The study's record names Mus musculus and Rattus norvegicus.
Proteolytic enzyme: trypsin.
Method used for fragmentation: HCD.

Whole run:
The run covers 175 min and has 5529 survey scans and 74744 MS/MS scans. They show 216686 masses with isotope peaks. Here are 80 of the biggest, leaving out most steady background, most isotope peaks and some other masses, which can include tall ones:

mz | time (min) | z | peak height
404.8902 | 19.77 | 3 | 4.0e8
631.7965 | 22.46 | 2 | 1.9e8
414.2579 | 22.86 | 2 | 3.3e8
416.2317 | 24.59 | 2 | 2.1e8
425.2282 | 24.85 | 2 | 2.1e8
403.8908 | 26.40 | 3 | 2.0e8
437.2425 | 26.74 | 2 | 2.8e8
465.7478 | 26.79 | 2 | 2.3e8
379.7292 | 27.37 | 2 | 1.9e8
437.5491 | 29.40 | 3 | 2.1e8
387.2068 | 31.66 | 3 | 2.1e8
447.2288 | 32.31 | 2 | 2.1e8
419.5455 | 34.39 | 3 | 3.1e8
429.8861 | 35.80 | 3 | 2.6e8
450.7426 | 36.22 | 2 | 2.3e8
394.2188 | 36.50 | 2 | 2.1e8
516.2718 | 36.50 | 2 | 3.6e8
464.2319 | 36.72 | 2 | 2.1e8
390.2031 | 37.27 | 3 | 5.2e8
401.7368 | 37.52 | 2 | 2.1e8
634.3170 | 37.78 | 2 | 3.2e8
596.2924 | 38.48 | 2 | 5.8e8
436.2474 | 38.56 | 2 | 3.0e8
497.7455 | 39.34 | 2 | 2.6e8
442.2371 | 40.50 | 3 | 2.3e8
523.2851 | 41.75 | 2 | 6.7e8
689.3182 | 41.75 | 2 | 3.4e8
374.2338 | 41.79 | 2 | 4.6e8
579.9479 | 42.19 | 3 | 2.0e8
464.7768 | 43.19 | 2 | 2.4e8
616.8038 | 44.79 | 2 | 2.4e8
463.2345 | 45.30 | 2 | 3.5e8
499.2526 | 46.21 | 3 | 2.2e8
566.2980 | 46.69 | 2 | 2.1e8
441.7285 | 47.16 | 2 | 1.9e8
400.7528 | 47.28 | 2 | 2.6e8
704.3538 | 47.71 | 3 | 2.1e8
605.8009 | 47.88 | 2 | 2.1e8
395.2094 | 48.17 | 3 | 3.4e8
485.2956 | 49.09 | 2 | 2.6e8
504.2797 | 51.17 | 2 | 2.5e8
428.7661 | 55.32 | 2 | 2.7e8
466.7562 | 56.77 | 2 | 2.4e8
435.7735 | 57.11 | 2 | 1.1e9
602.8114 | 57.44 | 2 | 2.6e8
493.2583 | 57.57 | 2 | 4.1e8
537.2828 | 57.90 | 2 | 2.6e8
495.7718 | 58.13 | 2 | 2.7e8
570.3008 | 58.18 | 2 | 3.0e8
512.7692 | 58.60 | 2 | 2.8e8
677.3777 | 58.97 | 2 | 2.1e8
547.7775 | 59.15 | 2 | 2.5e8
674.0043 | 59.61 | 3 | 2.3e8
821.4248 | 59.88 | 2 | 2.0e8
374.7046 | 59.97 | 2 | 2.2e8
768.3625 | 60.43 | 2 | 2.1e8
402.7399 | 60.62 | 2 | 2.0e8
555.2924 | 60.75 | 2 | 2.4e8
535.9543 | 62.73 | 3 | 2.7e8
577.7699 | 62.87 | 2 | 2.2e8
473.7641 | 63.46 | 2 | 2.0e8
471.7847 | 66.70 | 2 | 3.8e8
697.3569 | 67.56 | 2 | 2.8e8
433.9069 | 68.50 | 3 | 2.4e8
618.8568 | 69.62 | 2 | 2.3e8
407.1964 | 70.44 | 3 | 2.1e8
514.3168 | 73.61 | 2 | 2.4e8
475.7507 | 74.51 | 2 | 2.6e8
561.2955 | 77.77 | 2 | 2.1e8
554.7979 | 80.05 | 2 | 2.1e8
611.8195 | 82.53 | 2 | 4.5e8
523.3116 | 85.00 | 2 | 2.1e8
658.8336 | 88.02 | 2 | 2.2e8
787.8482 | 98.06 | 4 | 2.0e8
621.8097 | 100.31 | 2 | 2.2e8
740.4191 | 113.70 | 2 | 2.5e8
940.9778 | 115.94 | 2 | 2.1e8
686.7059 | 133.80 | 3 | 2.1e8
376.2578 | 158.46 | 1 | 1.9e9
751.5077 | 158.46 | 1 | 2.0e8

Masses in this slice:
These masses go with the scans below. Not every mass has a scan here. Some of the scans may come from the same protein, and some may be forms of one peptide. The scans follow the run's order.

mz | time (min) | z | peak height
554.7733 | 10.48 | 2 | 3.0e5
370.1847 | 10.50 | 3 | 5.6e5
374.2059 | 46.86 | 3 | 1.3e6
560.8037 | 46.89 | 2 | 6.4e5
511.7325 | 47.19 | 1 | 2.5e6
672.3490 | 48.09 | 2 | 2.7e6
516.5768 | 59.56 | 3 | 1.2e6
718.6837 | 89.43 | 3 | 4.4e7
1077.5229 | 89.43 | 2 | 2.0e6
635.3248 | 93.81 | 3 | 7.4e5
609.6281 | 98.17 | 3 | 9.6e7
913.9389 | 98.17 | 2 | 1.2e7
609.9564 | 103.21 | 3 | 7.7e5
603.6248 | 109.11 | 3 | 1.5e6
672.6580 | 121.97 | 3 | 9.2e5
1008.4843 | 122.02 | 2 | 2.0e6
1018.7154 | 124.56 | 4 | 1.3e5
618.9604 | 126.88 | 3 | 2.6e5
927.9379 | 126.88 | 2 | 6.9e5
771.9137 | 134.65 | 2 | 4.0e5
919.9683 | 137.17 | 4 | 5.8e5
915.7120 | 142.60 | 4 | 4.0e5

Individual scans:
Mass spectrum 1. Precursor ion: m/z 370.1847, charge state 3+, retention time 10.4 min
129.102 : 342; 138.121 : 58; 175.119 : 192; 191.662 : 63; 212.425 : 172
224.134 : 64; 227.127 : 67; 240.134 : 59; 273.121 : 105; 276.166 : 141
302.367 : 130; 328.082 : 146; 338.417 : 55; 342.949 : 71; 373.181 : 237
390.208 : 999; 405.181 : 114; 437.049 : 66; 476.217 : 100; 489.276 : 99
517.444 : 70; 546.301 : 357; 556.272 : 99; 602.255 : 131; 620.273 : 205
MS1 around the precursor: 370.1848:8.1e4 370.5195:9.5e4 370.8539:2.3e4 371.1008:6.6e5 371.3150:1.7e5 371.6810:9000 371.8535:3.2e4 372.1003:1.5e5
Peak annotations: 175.119 y1 +R, 276.166 y2 +T, 390.208 y3 +N, 489.276 y4 +V, 546.301 y5 +G, 405.181 b3 +KEM[Oxidation], 476.217 b4 +A, 620.273 b6 +SG, 373.181 y3-17, 240.134 b2-18, 273.121 b5-18^2+, 556.272 b6-64, 602.255 b6-18
Ranking:
* KEM[Oxidation]ASGVNTR, probability 99%
Source protein: V-type proton ATPase 116 kDa subunit a 1 (Atp6v0a1, Q9Z1G4)

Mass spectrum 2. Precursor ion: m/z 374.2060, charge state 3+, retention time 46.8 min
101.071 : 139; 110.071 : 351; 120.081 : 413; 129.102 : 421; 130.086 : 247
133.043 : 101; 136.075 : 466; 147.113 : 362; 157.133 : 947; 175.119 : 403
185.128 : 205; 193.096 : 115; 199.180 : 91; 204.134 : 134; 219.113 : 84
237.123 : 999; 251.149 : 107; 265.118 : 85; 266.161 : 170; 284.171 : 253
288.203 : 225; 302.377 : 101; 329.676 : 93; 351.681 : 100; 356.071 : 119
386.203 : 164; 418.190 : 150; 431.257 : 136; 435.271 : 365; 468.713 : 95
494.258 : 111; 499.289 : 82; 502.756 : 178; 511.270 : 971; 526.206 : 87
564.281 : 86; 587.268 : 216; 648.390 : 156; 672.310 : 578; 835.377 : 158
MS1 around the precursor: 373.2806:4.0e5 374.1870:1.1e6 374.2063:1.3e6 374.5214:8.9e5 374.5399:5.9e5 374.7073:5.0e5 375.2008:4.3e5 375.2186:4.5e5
Peak annotations: 175.119 y1 +R, 288.203 y2 +L, 435.271 y3 +F, 648.390 y5 +NV, 431.257 y7^2+ +RG, 511.270 y8^2+ +C[Carbamidomethyl], 237.123 b4^2+, 587.268 b5 +N, 502.756 y8-17^2+, 120.081 immonium F, 133.043 immonium C(cam)
Ranking:
* VC[Carbamidomethyl]RGNVFLR, probability 95%
Source protein: V-type proton ATPase 116 kDa subunit a 1 (Atp6v0a1, Q9Z1G4)

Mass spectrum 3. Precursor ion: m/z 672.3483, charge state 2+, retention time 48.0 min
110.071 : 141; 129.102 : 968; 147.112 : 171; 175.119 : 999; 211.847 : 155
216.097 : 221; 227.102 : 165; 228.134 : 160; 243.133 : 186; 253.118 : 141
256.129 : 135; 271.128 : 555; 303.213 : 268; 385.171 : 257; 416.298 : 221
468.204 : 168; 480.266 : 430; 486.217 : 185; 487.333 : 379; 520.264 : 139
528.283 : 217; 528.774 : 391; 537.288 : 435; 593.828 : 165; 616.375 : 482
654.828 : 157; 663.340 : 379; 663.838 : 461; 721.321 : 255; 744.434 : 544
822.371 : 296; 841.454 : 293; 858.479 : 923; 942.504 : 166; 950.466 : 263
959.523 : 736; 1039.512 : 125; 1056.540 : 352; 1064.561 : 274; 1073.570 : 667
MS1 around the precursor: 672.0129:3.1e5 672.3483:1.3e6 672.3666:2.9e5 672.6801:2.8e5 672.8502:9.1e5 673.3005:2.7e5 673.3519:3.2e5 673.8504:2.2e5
Peak annotations: 175.119 y1 +R, 303.213 y2 +K, 416.298 y3 +L, 487.333 y4 +A, 616.375 y5 +E, 744.434 y6 +Q, 858.479 y7 +N, 959.523 y8 +T, 480.266 y8^2+, 1073.570 y9 +N, 537.288 y9^2+, 593.828 y10^2+ +I, 271.128 b2 +[Formyl]-EI, 385.171 b3 +N, 486.217 b4 +T, 841.454 y7-17, 942.504 y8-17, 1056.540 y9-17, 528.283 y9-18^2+, 528.774 y9-17^2+, 253.118 b2-18, 468.204 b4-18, 243.133 a2, 663.340 parent-18^2+, 663.838 parent-17^2+, 216.097 internal NT, 228.134 internal IN
Ranking:
* [Formyl]-EINTNQEALKR, probability 90%
Source protein: V-type proton ATPase 116 kDa subunit a 1 (Atp6v0a1, Q9Z1G4)

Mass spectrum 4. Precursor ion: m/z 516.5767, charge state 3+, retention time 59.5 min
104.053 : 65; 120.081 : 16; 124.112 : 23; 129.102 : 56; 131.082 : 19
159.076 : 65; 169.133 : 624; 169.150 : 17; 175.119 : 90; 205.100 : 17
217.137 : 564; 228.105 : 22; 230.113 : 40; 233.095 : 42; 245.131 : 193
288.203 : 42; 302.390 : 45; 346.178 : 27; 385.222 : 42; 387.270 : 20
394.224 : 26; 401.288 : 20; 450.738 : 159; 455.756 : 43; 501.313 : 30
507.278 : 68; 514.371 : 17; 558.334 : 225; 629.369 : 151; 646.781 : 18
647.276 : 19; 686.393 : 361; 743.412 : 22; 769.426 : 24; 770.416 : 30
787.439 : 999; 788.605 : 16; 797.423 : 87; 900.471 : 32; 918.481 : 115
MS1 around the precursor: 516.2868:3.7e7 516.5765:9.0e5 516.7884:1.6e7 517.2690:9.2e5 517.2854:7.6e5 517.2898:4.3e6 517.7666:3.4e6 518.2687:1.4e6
Peak annotations: 175.119 y1 +R, 159.076 b2 +AS, 131.082 a2
Ranking:
* ASLYPC[Carbamidomethyl]PETPQER, probability 60%
Source protein: V-type proton ATPase 116 kDa subunit a 1 (Atp6v0a1, Q9Z1G4), if the peptide is right
Apparently also in the isolation window: LMTGAGNVLR (2+), giving 245.131 b2, 288.203 y2, 346.178 b3, 387.270 y3, 501.313 y4, 558.334 y5, 629.369 y6, 686.393 y7, 787.439 y8, 918.481 y9

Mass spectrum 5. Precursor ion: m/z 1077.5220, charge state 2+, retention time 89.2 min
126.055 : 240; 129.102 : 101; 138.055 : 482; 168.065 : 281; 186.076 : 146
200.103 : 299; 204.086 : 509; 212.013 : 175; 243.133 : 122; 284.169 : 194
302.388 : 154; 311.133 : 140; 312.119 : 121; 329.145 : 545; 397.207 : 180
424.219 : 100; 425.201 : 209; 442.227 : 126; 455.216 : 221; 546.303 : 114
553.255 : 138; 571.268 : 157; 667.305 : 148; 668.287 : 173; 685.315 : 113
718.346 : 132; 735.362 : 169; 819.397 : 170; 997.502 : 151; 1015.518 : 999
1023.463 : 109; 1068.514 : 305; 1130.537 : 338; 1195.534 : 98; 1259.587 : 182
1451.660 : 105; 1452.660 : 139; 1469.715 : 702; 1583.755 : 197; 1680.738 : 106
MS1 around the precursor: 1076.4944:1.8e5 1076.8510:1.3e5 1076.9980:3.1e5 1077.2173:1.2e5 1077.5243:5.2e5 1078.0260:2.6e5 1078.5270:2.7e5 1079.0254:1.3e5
Peak annotations: 284.169 y2 +HK, 546.303 y4 +YV, 718.346 y6 +GD, 819.397 y7 +T, 1015.518 y9 +PV, 1130.537 y10 +D, 1259.587 y11 +E, 1469.715 y13 +PL, 735.362 y13^2+, 1583.755 y14 +N, 200.103 b2 +QA, 329.145 b3 +E, 442.227 b4 +I, 571.268 b5 +E, 685.315 b6 +N, 129.102 y1-18, 997.502 y9-18, 311.133 b3-18, 312.119 b3-17, 424.219 b4-18, 425.201 b4-17, 553.255 b5-18, 667.305 b6-18, 668.287 b6-17, 1068.514 parent-18^2+, 243.133 internal EI, 455.216 internal PLED
Ranking:
* QAEIENPLEDPVTGDYVHK, probability 99%
Source protein: V-type proton ATPase 116 kDa subunit a 1 (Atp6v0a1, Q9Z1G4)

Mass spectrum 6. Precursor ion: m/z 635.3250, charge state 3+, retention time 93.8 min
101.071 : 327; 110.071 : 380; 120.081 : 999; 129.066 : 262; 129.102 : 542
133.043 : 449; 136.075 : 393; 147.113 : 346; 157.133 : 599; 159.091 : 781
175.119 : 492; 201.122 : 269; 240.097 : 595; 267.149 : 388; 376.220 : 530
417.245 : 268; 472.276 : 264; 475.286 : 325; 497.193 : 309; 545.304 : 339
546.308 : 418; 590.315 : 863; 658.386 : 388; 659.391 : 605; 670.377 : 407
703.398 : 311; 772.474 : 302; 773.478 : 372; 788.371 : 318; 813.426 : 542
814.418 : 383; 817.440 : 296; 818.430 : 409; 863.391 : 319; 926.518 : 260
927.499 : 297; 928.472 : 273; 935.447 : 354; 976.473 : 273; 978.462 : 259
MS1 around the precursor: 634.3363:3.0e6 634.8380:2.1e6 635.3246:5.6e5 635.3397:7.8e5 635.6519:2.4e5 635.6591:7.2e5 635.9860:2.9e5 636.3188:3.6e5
Peak annotations: 147.113 y1 +K, 376.220 y3 +TQ, 475.286 y4 +V, 590.315 y5 +D, 703.398 y6 +I, 818.430 y7 +N[Deamidated], 978.462 y8 +C[Carbamidomethyl], 813.426 b7, 926.518 b8 +L, 129.102 y1-18, 157.133 a2, 101.071 immonium Q, 110.071 immonium H, 133.043 immonium C(cam), 136.075 immonium Y, 814.418 b7 13C
Ranking:
* AIYHTLNLC[Carbamidomethyl]N[Deamidated]IDVTQK, probability 85%
* AIYHTLN[Deamidated]LC[Carbamidomethyl]NIDVTQK, probability 15%
The doubt is over which residue is modified.
Source protein: V-type proton ATPase 116 kDa subunit a 1 (Atp6v0a1, Q9Z1G4)

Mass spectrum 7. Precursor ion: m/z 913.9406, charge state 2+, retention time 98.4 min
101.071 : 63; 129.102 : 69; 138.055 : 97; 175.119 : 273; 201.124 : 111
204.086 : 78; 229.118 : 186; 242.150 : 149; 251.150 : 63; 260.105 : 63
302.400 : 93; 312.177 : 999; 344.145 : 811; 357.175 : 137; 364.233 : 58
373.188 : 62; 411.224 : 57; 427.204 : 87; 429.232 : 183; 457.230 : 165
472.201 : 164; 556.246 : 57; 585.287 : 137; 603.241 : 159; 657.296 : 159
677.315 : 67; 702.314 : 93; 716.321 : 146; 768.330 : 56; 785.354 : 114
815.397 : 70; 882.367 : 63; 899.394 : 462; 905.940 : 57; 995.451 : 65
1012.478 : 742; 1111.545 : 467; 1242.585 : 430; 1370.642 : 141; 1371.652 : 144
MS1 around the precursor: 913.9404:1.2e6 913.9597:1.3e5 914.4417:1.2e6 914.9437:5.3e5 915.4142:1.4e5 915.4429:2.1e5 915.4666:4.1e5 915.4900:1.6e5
Peak annotations: 175.119 y1 +R, 312.177 y2 +H, 427.204 y3 +D, 556.246 y4 +E, 657.296 y5 +T, 785.354 y6 +Q, 899.394 y7 +N, 1012.478 y8 +L, 1111.545 y9 +V, 1242.585 y10 +M, 1370.642 y11 +Q, 229.118 b2 +ID, 344.145 b3 +D, 457.230 b4 +L, 585.287 b5 +Q, 716.321 b6 +M, 815.397 b7 +V, 768.330 y6-17, 882.367 y7-17, 995.451 y8-17, 677.315 y11-17^2+, 201.124 a2, 429.232 a4, 242.150 internal LQ, 260.105 internal QM, 357.175 internal DLQ, 373.188 internal LQM, 472.201 internal DDLQ, 101.071 immonium Q, 1371.652 y11 13C
Ranking:
* IDDLQMVLNQTEDHR, probability 99%
Source protein: V-type proton ATPase 116 kDa subunit a 1 (Atp6v0a1, Q9Z1G4)

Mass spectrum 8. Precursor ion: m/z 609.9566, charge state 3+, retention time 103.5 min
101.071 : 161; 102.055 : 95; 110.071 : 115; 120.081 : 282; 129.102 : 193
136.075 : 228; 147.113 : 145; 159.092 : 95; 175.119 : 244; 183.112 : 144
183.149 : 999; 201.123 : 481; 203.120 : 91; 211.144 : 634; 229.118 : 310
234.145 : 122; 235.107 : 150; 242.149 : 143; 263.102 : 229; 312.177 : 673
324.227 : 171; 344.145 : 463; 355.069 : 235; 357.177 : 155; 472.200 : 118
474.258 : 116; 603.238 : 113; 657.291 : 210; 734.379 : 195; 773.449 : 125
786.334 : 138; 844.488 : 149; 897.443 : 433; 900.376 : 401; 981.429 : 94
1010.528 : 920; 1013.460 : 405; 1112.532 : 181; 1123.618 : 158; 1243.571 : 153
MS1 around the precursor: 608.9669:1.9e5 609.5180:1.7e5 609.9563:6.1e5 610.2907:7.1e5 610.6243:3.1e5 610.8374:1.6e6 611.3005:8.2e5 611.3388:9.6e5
Relative to scan 7, the neutral mass is about 0.98 Da heavier. Recurring here: scan 7's b2, b3, y1, y2 and y5. Shifted by that mass: that scan's y6 to 786.334, y7 to 900.376, y8 to 1013.460, y9 to 1112.532, y10 to 1243.571.
Peak annotations: 175.119 y1 +R, 312.177 y2 +H, 657.291 y5 +TED, 786.334 y6 +Q[Deamidated], 900.376 y7 +N, 1013.460 y8 +L, 1112.532 y9 +V, 1243.571 y10 +M, 229.118 b2 +ID, 344.145 b3 +D, 201.123 a2, 357.177 internal DLQ, 472.200 internal DDLQ, 101.071 immonium Q, 102.055 immonium E, 110.071 immonium H
Ranking:
* IDDLQMVLNQ[Deamidated]TEDHR, probability 90%
* IDDLQMVLN[Deamidated]QTEDHR, probability 10%
The doubt is over which residue is modified.
Source protein: V-type proton ATPase 116 kDa subunit a 1 (Atp6v0a1, Q9Z1G4)

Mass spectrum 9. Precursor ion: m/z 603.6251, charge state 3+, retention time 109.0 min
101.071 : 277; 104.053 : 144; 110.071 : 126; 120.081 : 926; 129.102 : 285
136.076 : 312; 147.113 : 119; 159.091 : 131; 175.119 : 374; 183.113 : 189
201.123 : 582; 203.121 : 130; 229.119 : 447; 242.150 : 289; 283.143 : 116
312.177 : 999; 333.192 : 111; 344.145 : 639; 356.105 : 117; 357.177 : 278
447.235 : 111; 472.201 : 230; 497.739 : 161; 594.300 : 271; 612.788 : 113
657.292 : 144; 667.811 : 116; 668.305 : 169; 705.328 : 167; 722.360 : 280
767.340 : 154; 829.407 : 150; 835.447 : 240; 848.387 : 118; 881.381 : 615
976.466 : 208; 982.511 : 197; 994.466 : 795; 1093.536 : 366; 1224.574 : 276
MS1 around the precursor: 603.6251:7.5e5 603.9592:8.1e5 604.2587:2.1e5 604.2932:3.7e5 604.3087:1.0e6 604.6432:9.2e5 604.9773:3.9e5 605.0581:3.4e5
Peak annotations: 175.119 y1 +R, 312.177 y2 +H, 767.340 y6, 881.381 y7 +N, 994.466 y8 +L, 497.739 y8^2+, 1093.536 y9 +V, 1224.574 y10 +M, 612.788 y10^2+, 848.387 y14^2+, 229.119 b2 +ID, 344.145 b3 +D, 976.466 y8-18, 667.811 y11-18^2+, 668.305 y11-17^2+, 201.123 a2, 242.150 internal LQ, 357.177 internal DLQ, 472.201 internal DDLQ, 101.071 immonium Q, 104.053 immonium M, 110.071 immonium H
Ranking:
* IDDLQMVLNQT[Dehydrated]EDHR, probability 30%
* IDDLQMVLNQTED[Dehydrated]HR, probability 20%
* IDDLQMVLNQTE[Dehydrated]DHR, probability 15%
The doubt is over which residue is modified.
Source protein: V-type proton ATPase 116 kDa subunit a 1 (Atp6v0a1, Q9Z1G4), if the peptide is right

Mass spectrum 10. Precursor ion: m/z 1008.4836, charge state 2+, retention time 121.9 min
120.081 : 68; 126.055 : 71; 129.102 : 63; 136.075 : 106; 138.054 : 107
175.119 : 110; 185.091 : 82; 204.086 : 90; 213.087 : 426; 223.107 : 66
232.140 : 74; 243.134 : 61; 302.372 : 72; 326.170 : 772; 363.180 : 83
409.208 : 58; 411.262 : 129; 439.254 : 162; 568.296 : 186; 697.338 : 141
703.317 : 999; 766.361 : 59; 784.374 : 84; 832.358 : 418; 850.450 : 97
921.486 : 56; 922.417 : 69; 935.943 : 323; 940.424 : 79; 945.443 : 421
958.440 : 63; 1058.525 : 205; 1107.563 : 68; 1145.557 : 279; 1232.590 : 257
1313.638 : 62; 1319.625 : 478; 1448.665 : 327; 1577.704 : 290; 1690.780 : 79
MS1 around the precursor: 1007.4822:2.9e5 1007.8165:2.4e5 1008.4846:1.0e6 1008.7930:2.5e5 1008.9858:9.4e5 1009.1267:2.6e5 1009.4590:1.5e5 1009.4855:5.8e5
Peak annotations: 175.119 y1 +R, 232.140 y2 +G, 363.180 y3 +M, 703.317 y6 +PNE, 832.358 y7 +E, 945.443 y8 +L, 1058.525 y9 +L, 1145.557 y10 +S, 1232.590 y11 +S, 1319.625 y12 +S, 1448.665 y13 +E, 1577.704 y14 +E, 1690.780 y15 +L, 213.087 b2 +PD, 326.170 b3 +L, 439.254 b4 +L, 568.296 b5 +E, 697.338 b6 +E, 784.374 b7 +S, 958.440 b9 +SS, 1313.638 b12 +LLE, 766.361 b7-18, 940.424 b9-18, 185.091 a2, 411.262 a4, 243.134 internal LE
Ranking:
* PDLLEESSSLLEPNEMGR, probability 99%
Source protein: V-type proton ATPase 116 kDa subunit a 1 (Atp6v0a1, Q9Z1G4)

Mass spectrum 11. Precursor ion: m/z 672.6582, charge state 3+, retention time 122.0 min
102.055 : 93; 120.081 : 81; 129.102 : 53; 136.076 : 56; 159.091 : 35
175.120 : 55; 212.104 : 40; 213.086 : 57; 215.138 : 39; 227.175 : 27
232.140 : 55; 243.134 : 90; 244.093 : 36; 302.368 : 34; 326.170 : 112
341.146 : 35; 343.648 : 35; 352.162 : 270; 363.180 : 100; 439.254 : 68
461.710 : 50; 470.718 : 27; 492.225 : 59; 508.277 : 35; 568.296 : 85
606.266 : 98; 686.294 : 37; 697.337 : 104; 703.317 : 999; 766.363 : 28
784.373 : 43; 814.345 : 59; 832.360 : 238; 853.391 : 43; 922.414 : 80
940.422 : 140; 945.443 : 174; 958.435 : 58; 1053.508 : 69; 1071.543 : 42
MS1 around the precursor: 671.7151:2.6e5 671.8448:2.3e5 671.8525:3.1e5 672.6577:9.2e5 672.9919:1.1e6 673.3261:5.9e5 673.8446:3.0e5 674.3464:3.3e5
Same neutral mass as scan 10, at another charge and at about the same time. The peaks in common include scan 10's b7, b9, y1, y2, y3, y6, y7 and y8.
Peak annotations: 175.120 y1 +R, 232.140 y2 +G, 363.180 y3 +M, 492.225 y4 +E, 606.266 y5 +N, 703.317 y6 +P, 352.162 y6^2+, 832.360 y7 +E, 945.443 y8 +L, 213.086 b2 +PD, 326.170 b3 +L, 439.254 b4 +L, 568.296 b5 +E, 697.337 b6 +E, 784.373 b7 +S, 958.435 b9 +SS, 686.294 y6-17, 343.648 y6-17^2+, 814.345 y7-18, 766.363 b7-18, 853.391 b8-18, 940.422 b9-18, 1053.508 b10-18, 212.104 internal PN, 215.138 internal LE-28, 227.175 internal LL, 243.134 internal LE, 244.093 internal NE, 341.146 internal EPN, 102.055 immonium E
Ranking:
* PDLLEESSSLLEPNEMGR, probability 99%
Source protein: V-type proton ATPase 116 kDa subunit a 1 (Atp6v0a1, Q9Z1G4)

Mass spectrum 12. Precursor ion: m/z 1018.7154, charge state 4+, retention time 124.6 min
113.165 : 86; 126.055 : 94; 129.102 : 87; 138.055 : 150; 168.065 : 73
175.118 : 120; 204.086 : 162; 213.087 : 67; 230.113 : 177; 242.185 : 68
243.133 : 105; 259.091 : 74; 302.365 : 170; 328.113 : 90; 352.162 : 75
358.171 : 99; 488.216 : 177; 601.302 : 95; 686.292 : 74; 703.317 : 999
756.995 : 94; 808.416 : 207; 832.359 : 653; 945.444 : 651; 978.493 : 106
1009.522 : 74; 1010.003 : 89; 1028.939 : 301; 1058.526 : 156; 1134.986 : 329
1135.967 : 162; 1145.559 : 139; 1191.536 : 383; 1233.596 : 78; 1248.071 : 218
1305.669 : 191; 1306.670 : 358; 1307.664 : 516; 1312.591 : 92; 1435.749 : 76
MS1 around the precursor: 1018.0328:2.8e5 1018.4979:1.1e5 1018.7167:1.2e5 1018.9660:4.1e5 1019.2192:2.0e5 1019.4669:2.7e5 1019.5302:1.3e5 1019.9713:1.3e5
Relative to scan 11, this peptide measures about 2055.88 Da heavier. Recurring here: scan 11's y1, y6, y6^2+, y7 and y8.
Peak annotations: 175.118 y1 +R, 703.317 y6, 352.162 y6^2+, 832.359 y7 +E, 945.444 y8 +L, 1058.526 y9 +L, 1145.559 y10 +S, 230.113 b2 +TQ, 358.171 b3 +Q, 1028.939 b17^2+, 686.292 b17^3+, 1134.986 b19^2+ +PD, 756.995 b19^3+, 1191.536 b20^2+ +L, 1248.071 b21^2+ +L, 1312.591 b22^2+ +E, 213.087 b2-17, 488.216 b4-17, 243.133 internal EL, 259.091 internal EE, 328.113 internal DPD
Ranking:
* TQQFFDEAELHHQQMADPDLLEESSSLLEPNEMGR, probability 90%
Source protein: V-type proton ATPase 116 kDa subunit a 1 (Atp6v0a1, Q9Z1G4)

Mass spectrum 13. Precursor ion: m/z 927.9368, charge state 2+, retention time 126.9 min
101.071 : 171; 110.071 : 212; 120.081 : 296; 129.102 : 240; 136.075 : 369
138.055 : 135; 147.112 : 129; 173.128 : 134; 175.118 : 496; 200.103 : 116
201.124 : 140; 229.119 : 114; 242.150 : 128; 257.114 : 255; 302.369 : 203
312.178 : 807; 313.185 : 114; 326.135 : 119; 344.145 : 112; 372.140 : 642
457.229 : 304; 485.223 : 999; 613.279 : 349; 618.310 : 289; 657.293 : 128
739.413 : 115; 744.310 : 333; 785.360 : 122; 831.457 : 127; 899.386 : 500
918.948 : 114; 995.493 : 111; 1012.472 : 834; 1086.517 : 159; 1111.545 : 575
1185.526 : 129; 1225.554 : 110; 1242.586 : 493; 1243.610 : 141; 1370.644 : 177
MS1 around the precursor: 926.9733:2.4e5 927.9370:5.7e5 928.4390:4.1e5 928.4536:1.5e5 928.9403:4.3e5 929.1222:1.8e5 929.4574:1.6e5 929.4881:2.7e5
Compared with scan 7, this peptide measures about 27.99 Da heavier. Shared peaks include scan 7's y2, y5, y6, y7, y8, y9, y10 and y11. Moved by the same mass: scan 7's b2 to 257.114, b3 to 372.140, b4 to 485.223, b5 to 613.279, b6 to 744.310.
Peak annotations: 175.118 y1 +R, 312.178 y2 +H, 657.293 y5 +TED, 785.360 y6 +Q, 899.386 y7 +N, 1012.472 y8 +L, 1111.545 y9 +V, 1242.586 y10 +M, 1370.644 y11 +Q, 257.114 b2 +[Formyl]-ID, 372.140 b3 +D, 485.223 b4 +L, 613.279 b5 +Q, 744.310 b6 +M, 1225.554 y10-17, 229.119 a2, 344.145 a3, 457.229 a4, 242.150 internal LQ, 101.071 immonium Q, 110.071 immonium H, 313.185 y2 13C, 1243.610 y10 13C
Ranking:
* [Formyl]-IDDLQMVLNQTEDHR, probability 90%
Source protein: V-type proton ATPase 116 kDa subunit a 1 (Atp6v0a1, Q9Z1G4)

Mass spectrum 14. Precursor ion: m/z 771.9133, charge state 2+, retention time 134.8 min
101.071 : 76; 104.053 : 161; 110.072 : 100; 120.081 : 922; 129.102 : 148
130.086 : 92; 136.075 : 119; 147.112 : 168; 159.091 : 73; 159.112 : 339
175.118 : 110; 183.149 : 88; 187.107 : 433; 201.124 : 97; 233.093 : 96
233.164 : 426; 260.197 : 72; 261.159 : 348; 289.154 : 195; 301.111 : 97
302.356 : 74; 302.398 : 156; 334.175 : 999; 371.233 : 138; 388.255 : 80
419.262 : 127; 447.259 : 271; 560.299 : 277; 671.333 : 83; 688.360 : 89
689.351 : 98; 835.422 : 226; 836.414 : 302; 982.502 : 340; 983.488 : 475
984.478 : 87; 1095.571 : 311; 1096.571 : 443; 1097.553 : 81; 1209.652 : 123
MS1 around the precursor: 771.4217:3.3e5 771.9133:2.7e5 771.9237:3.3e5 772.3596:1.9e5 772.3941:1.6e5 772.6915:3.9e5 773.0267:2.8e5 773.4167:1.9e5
Peak annotations: 147.112 y1 +K, 260.197 y2 +L, 388.255 y3 +Q, 560.299 y5 +GD, 689.351 y6 +Q[Deamidated], 836.414 y7 +F, 1096.571 y9 +IF, 1209.652 y10 +I, 187.107 b2 +SV, 334.175 b3 +F, 447.259 b4 +I, 129.102 y1-18, 130.086 y1-17, 671.333 y6-18, 159.112 a2, 419.262 a4, 233.164 internal FI-28, 261.159 internal FI, 301.111 internal GDQ, 101.071 immonium Q, 120.081 immonium F
Ranking:
* SVFIIFFQ[Deamidated]GDQLK, probability 95%
Source protein: V-type proton ATPase 116 kDa subunit a 1 (Atp6v0a1, Q9Z1G4)

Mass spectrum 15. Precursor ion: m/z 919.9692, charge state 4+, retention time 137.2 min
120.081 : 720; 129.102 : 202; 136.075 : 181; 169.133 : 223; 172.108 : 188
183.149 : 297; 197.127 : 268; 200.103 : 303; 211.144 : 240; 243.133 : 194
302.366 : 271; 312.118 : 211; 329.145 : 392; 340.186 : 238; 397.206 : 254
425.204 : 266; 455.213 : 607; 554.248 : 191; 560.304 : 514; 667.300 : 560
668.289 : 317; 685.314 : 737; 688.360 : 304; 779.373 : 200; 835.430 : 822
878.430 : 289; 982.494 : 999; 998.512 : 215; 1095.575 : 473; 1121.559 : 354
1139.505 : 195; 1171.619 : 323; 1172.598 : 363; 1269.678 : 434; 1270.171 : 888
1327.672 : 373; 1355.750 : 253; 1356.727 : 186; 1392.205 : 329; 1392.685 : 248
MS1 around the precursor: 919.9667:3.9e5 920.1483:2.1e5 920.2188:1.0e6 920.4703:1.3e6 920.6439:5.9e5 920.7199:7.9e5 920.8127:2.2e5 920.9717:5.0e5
Compared with scan 5, the neutral mass is about 1522.82 Da heavier. The peaks in common include that scan's b2, b3 and b6.
Peak annotations: 560.304 y5, 688.360 y6 +Q, 835.430 y7 +F, 982.494 y8 +F, 1095.575 y9 +I, 1355.750 y11 +FI, 1171.619 y20^2+, 1269.678 y22^2+ +PV, 200.103 b2 +QA, 329.145 b3 +E, 685.314 b6 +IEN, 1139.505 b10, 129.102 y1-18, 243.133 y4-18^2+, 312.118 b3-17, 425.204 b4-17, 554.248 b5-17, 667.300 b6-18, 668.289 b6-17, 878.430 b8-17, 172.108 a2, 169.133 internal PV-28, 183.149 internal PL-28, 197.127 internal PV, 211.144 internal PL, 340.186 internal PLE, 455.213 internal PLED, 120.081 immonium F, 136.075 immonium Y, 1270.171 y22^2+ 13C
Ranking:
* QAEIENPLEDPVTGDYVHKSVFIIFFQGDQLK, probability 90%
Source protein: V-type proton ATPase 116 kDa subunit a 1 (Atp6v0a1, Q9Z1G4)

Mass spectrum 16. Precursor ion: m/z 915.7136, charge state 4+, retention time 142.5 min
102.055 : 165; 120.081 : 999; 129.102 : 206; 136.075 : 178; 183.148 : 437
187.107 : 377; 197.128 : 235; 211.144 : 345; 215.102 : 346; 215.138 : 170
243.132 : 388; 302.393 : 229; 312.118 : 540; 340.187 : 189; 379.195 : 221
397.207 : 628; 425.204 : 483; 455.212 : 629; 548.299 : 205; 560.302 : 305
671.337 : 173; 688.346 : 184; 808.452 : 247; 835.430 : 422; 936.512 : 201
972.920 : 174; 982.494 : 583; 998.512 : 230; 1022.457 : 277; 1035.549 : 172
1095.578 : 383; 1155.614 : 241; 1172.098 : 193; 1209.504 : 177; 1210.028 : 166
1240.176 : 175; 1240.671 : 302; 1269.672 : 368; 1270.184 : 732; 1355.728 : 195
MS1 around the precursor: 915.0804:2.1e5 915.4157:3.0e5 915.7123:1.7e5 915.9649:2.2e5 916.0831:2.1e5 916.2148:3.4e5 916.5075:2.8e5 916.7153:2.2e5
Against scan 15, this peptide measures about 17.02 Da lighter. The peaks in common include that scan's y5, y7, y8, y9, y11 and y22^2+. Moved by the same mass: that scan's b3 to 312.118.
Peak annotations: 560.302 y5, 835.430 y7 +FQ, 982.494 y8 +F, 1095.578 y9 +I, 548.299 y9^2+, 1355.728 y11 +FI, 1269.672 y22^2+, 312.118 b3 +[Gln->pyro-Glu]-QAE, 425.204 b4 +I, 129.102 y1-18, 671.337 y6-17, 397.207 a4, 183.148 internal PL-28, 187.107 internal SV, 197.128 internal PV, 211.144 internal PL, 215.138 internal EI-28, 243.132 internal EI, 340.187 internal PLE, 455.212 internal PLED, 102.055 immonium E, 120.081 immonium F, 136.075 immonium Y, 1270.184 y22^2+ 13C
Ranking:
* [Gln->pyro-Glu]-QAEIENPLEDPVTGDYVHKSVFIIFFQGDQLK, probability 90%
Source protein: V-type proton ATPase 116 kDa subunit a 1 (Atp6v0a1, Q9Z1G4)

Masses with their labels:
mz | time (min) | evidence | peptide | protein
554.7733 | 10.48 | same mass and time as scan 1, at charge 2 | KEM[Oxidation]ASGVNTR | Atp6v0a1
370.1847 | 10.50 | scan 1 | KEM[Oxidation]ASGVNTR | Atp6v0a1
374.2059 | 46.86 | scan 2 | VC[Carbamidomethyl]RGNVFLR | Atp6v0a1
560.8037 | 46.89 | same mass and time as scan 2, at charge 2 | VC[Carbamidomethyl]RGNVFLR | Atp6v0a1
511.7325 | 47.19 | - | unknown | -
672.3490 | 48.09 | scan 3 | [Formyl]-EINTNQEALKR | Atp6v0a1
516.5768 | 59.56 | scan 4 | ASLYPC[Carbamidomethyl]PETPQER (uncertain) | Atp6v0a1, if the peptide is right
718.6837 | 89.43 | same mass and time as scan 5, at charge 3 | QAEIENPLEDPVTGDYVHK | Atp6v0a1
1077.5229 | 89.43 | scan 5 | QAEIENPLEDPVTGDYVHK | Atp6v0a1
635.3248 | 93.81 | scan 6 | AIYHTLNLC[Carbamidomethyl]N[Deamidated]IDVTQK (site uncertain) | Atp6v0a1
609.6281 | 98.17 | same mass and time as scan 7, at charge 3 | IDDLQMVLNQTEDHR | Atp6v0a1
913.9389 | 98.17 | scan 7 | IDDLQMVLNQTEDHR | Atp6v0a1
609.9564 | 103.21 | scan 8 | IDDLQMVLNQ[Deamidated]TEDHR (site uncertain) | Atp6v0a1
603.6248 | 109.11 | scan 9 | IDDLQMVLNQT[Dehydrated]EDHR (only a guess) | Atp6v0a1, if the peptide is right
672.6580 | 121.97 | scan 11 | PDLLEESSSLLEPNEMGR | Atp6v0a1
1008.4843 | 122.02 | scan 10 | PDLLEESSSLLEPNEMGR | Atp6v0a1
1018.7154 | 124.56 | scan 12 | TQQFFDEAELHHQQMADPDLLEESSSLLEPNEMGR | Atp6v0a1
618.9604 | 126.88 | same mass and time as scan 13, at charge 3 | [Formyl]-IDDLQMVLNQTEDHR | Atp6v0a1
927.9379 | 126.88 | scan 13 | [Formyl]-IDDLQMVLNQTEDHR | Atp6v0a1
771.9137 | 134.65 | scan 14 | SVFIIFFQ[Deamidated]GDQLK | Atp6v0a1
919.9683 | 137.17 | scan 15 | QAEIENPLEDPVTGDYVHKSVFIIFFQGDQLK | Atp6v0a1
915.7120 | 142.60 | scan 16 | [Gln->pyro-Glu]-QAEIENPLEDPVTGDYVHKSVFIIFFQGDQLK | Atp6v0a1

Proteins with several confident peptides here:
- Scans 1, 2, 3, 5, 6, 7, 8, 10, 11, 12, 13, 14, 15 and 16: 10 peptides of V-type proton ATPase 116 kDa subunit a 1 (Atp6v0a1, Q9Z1G4). These scans cover residues 110-120, 135-169, 197-237, 262-286 and 309-324 of its 839 residues. Scans 4 and 9 may belong here too.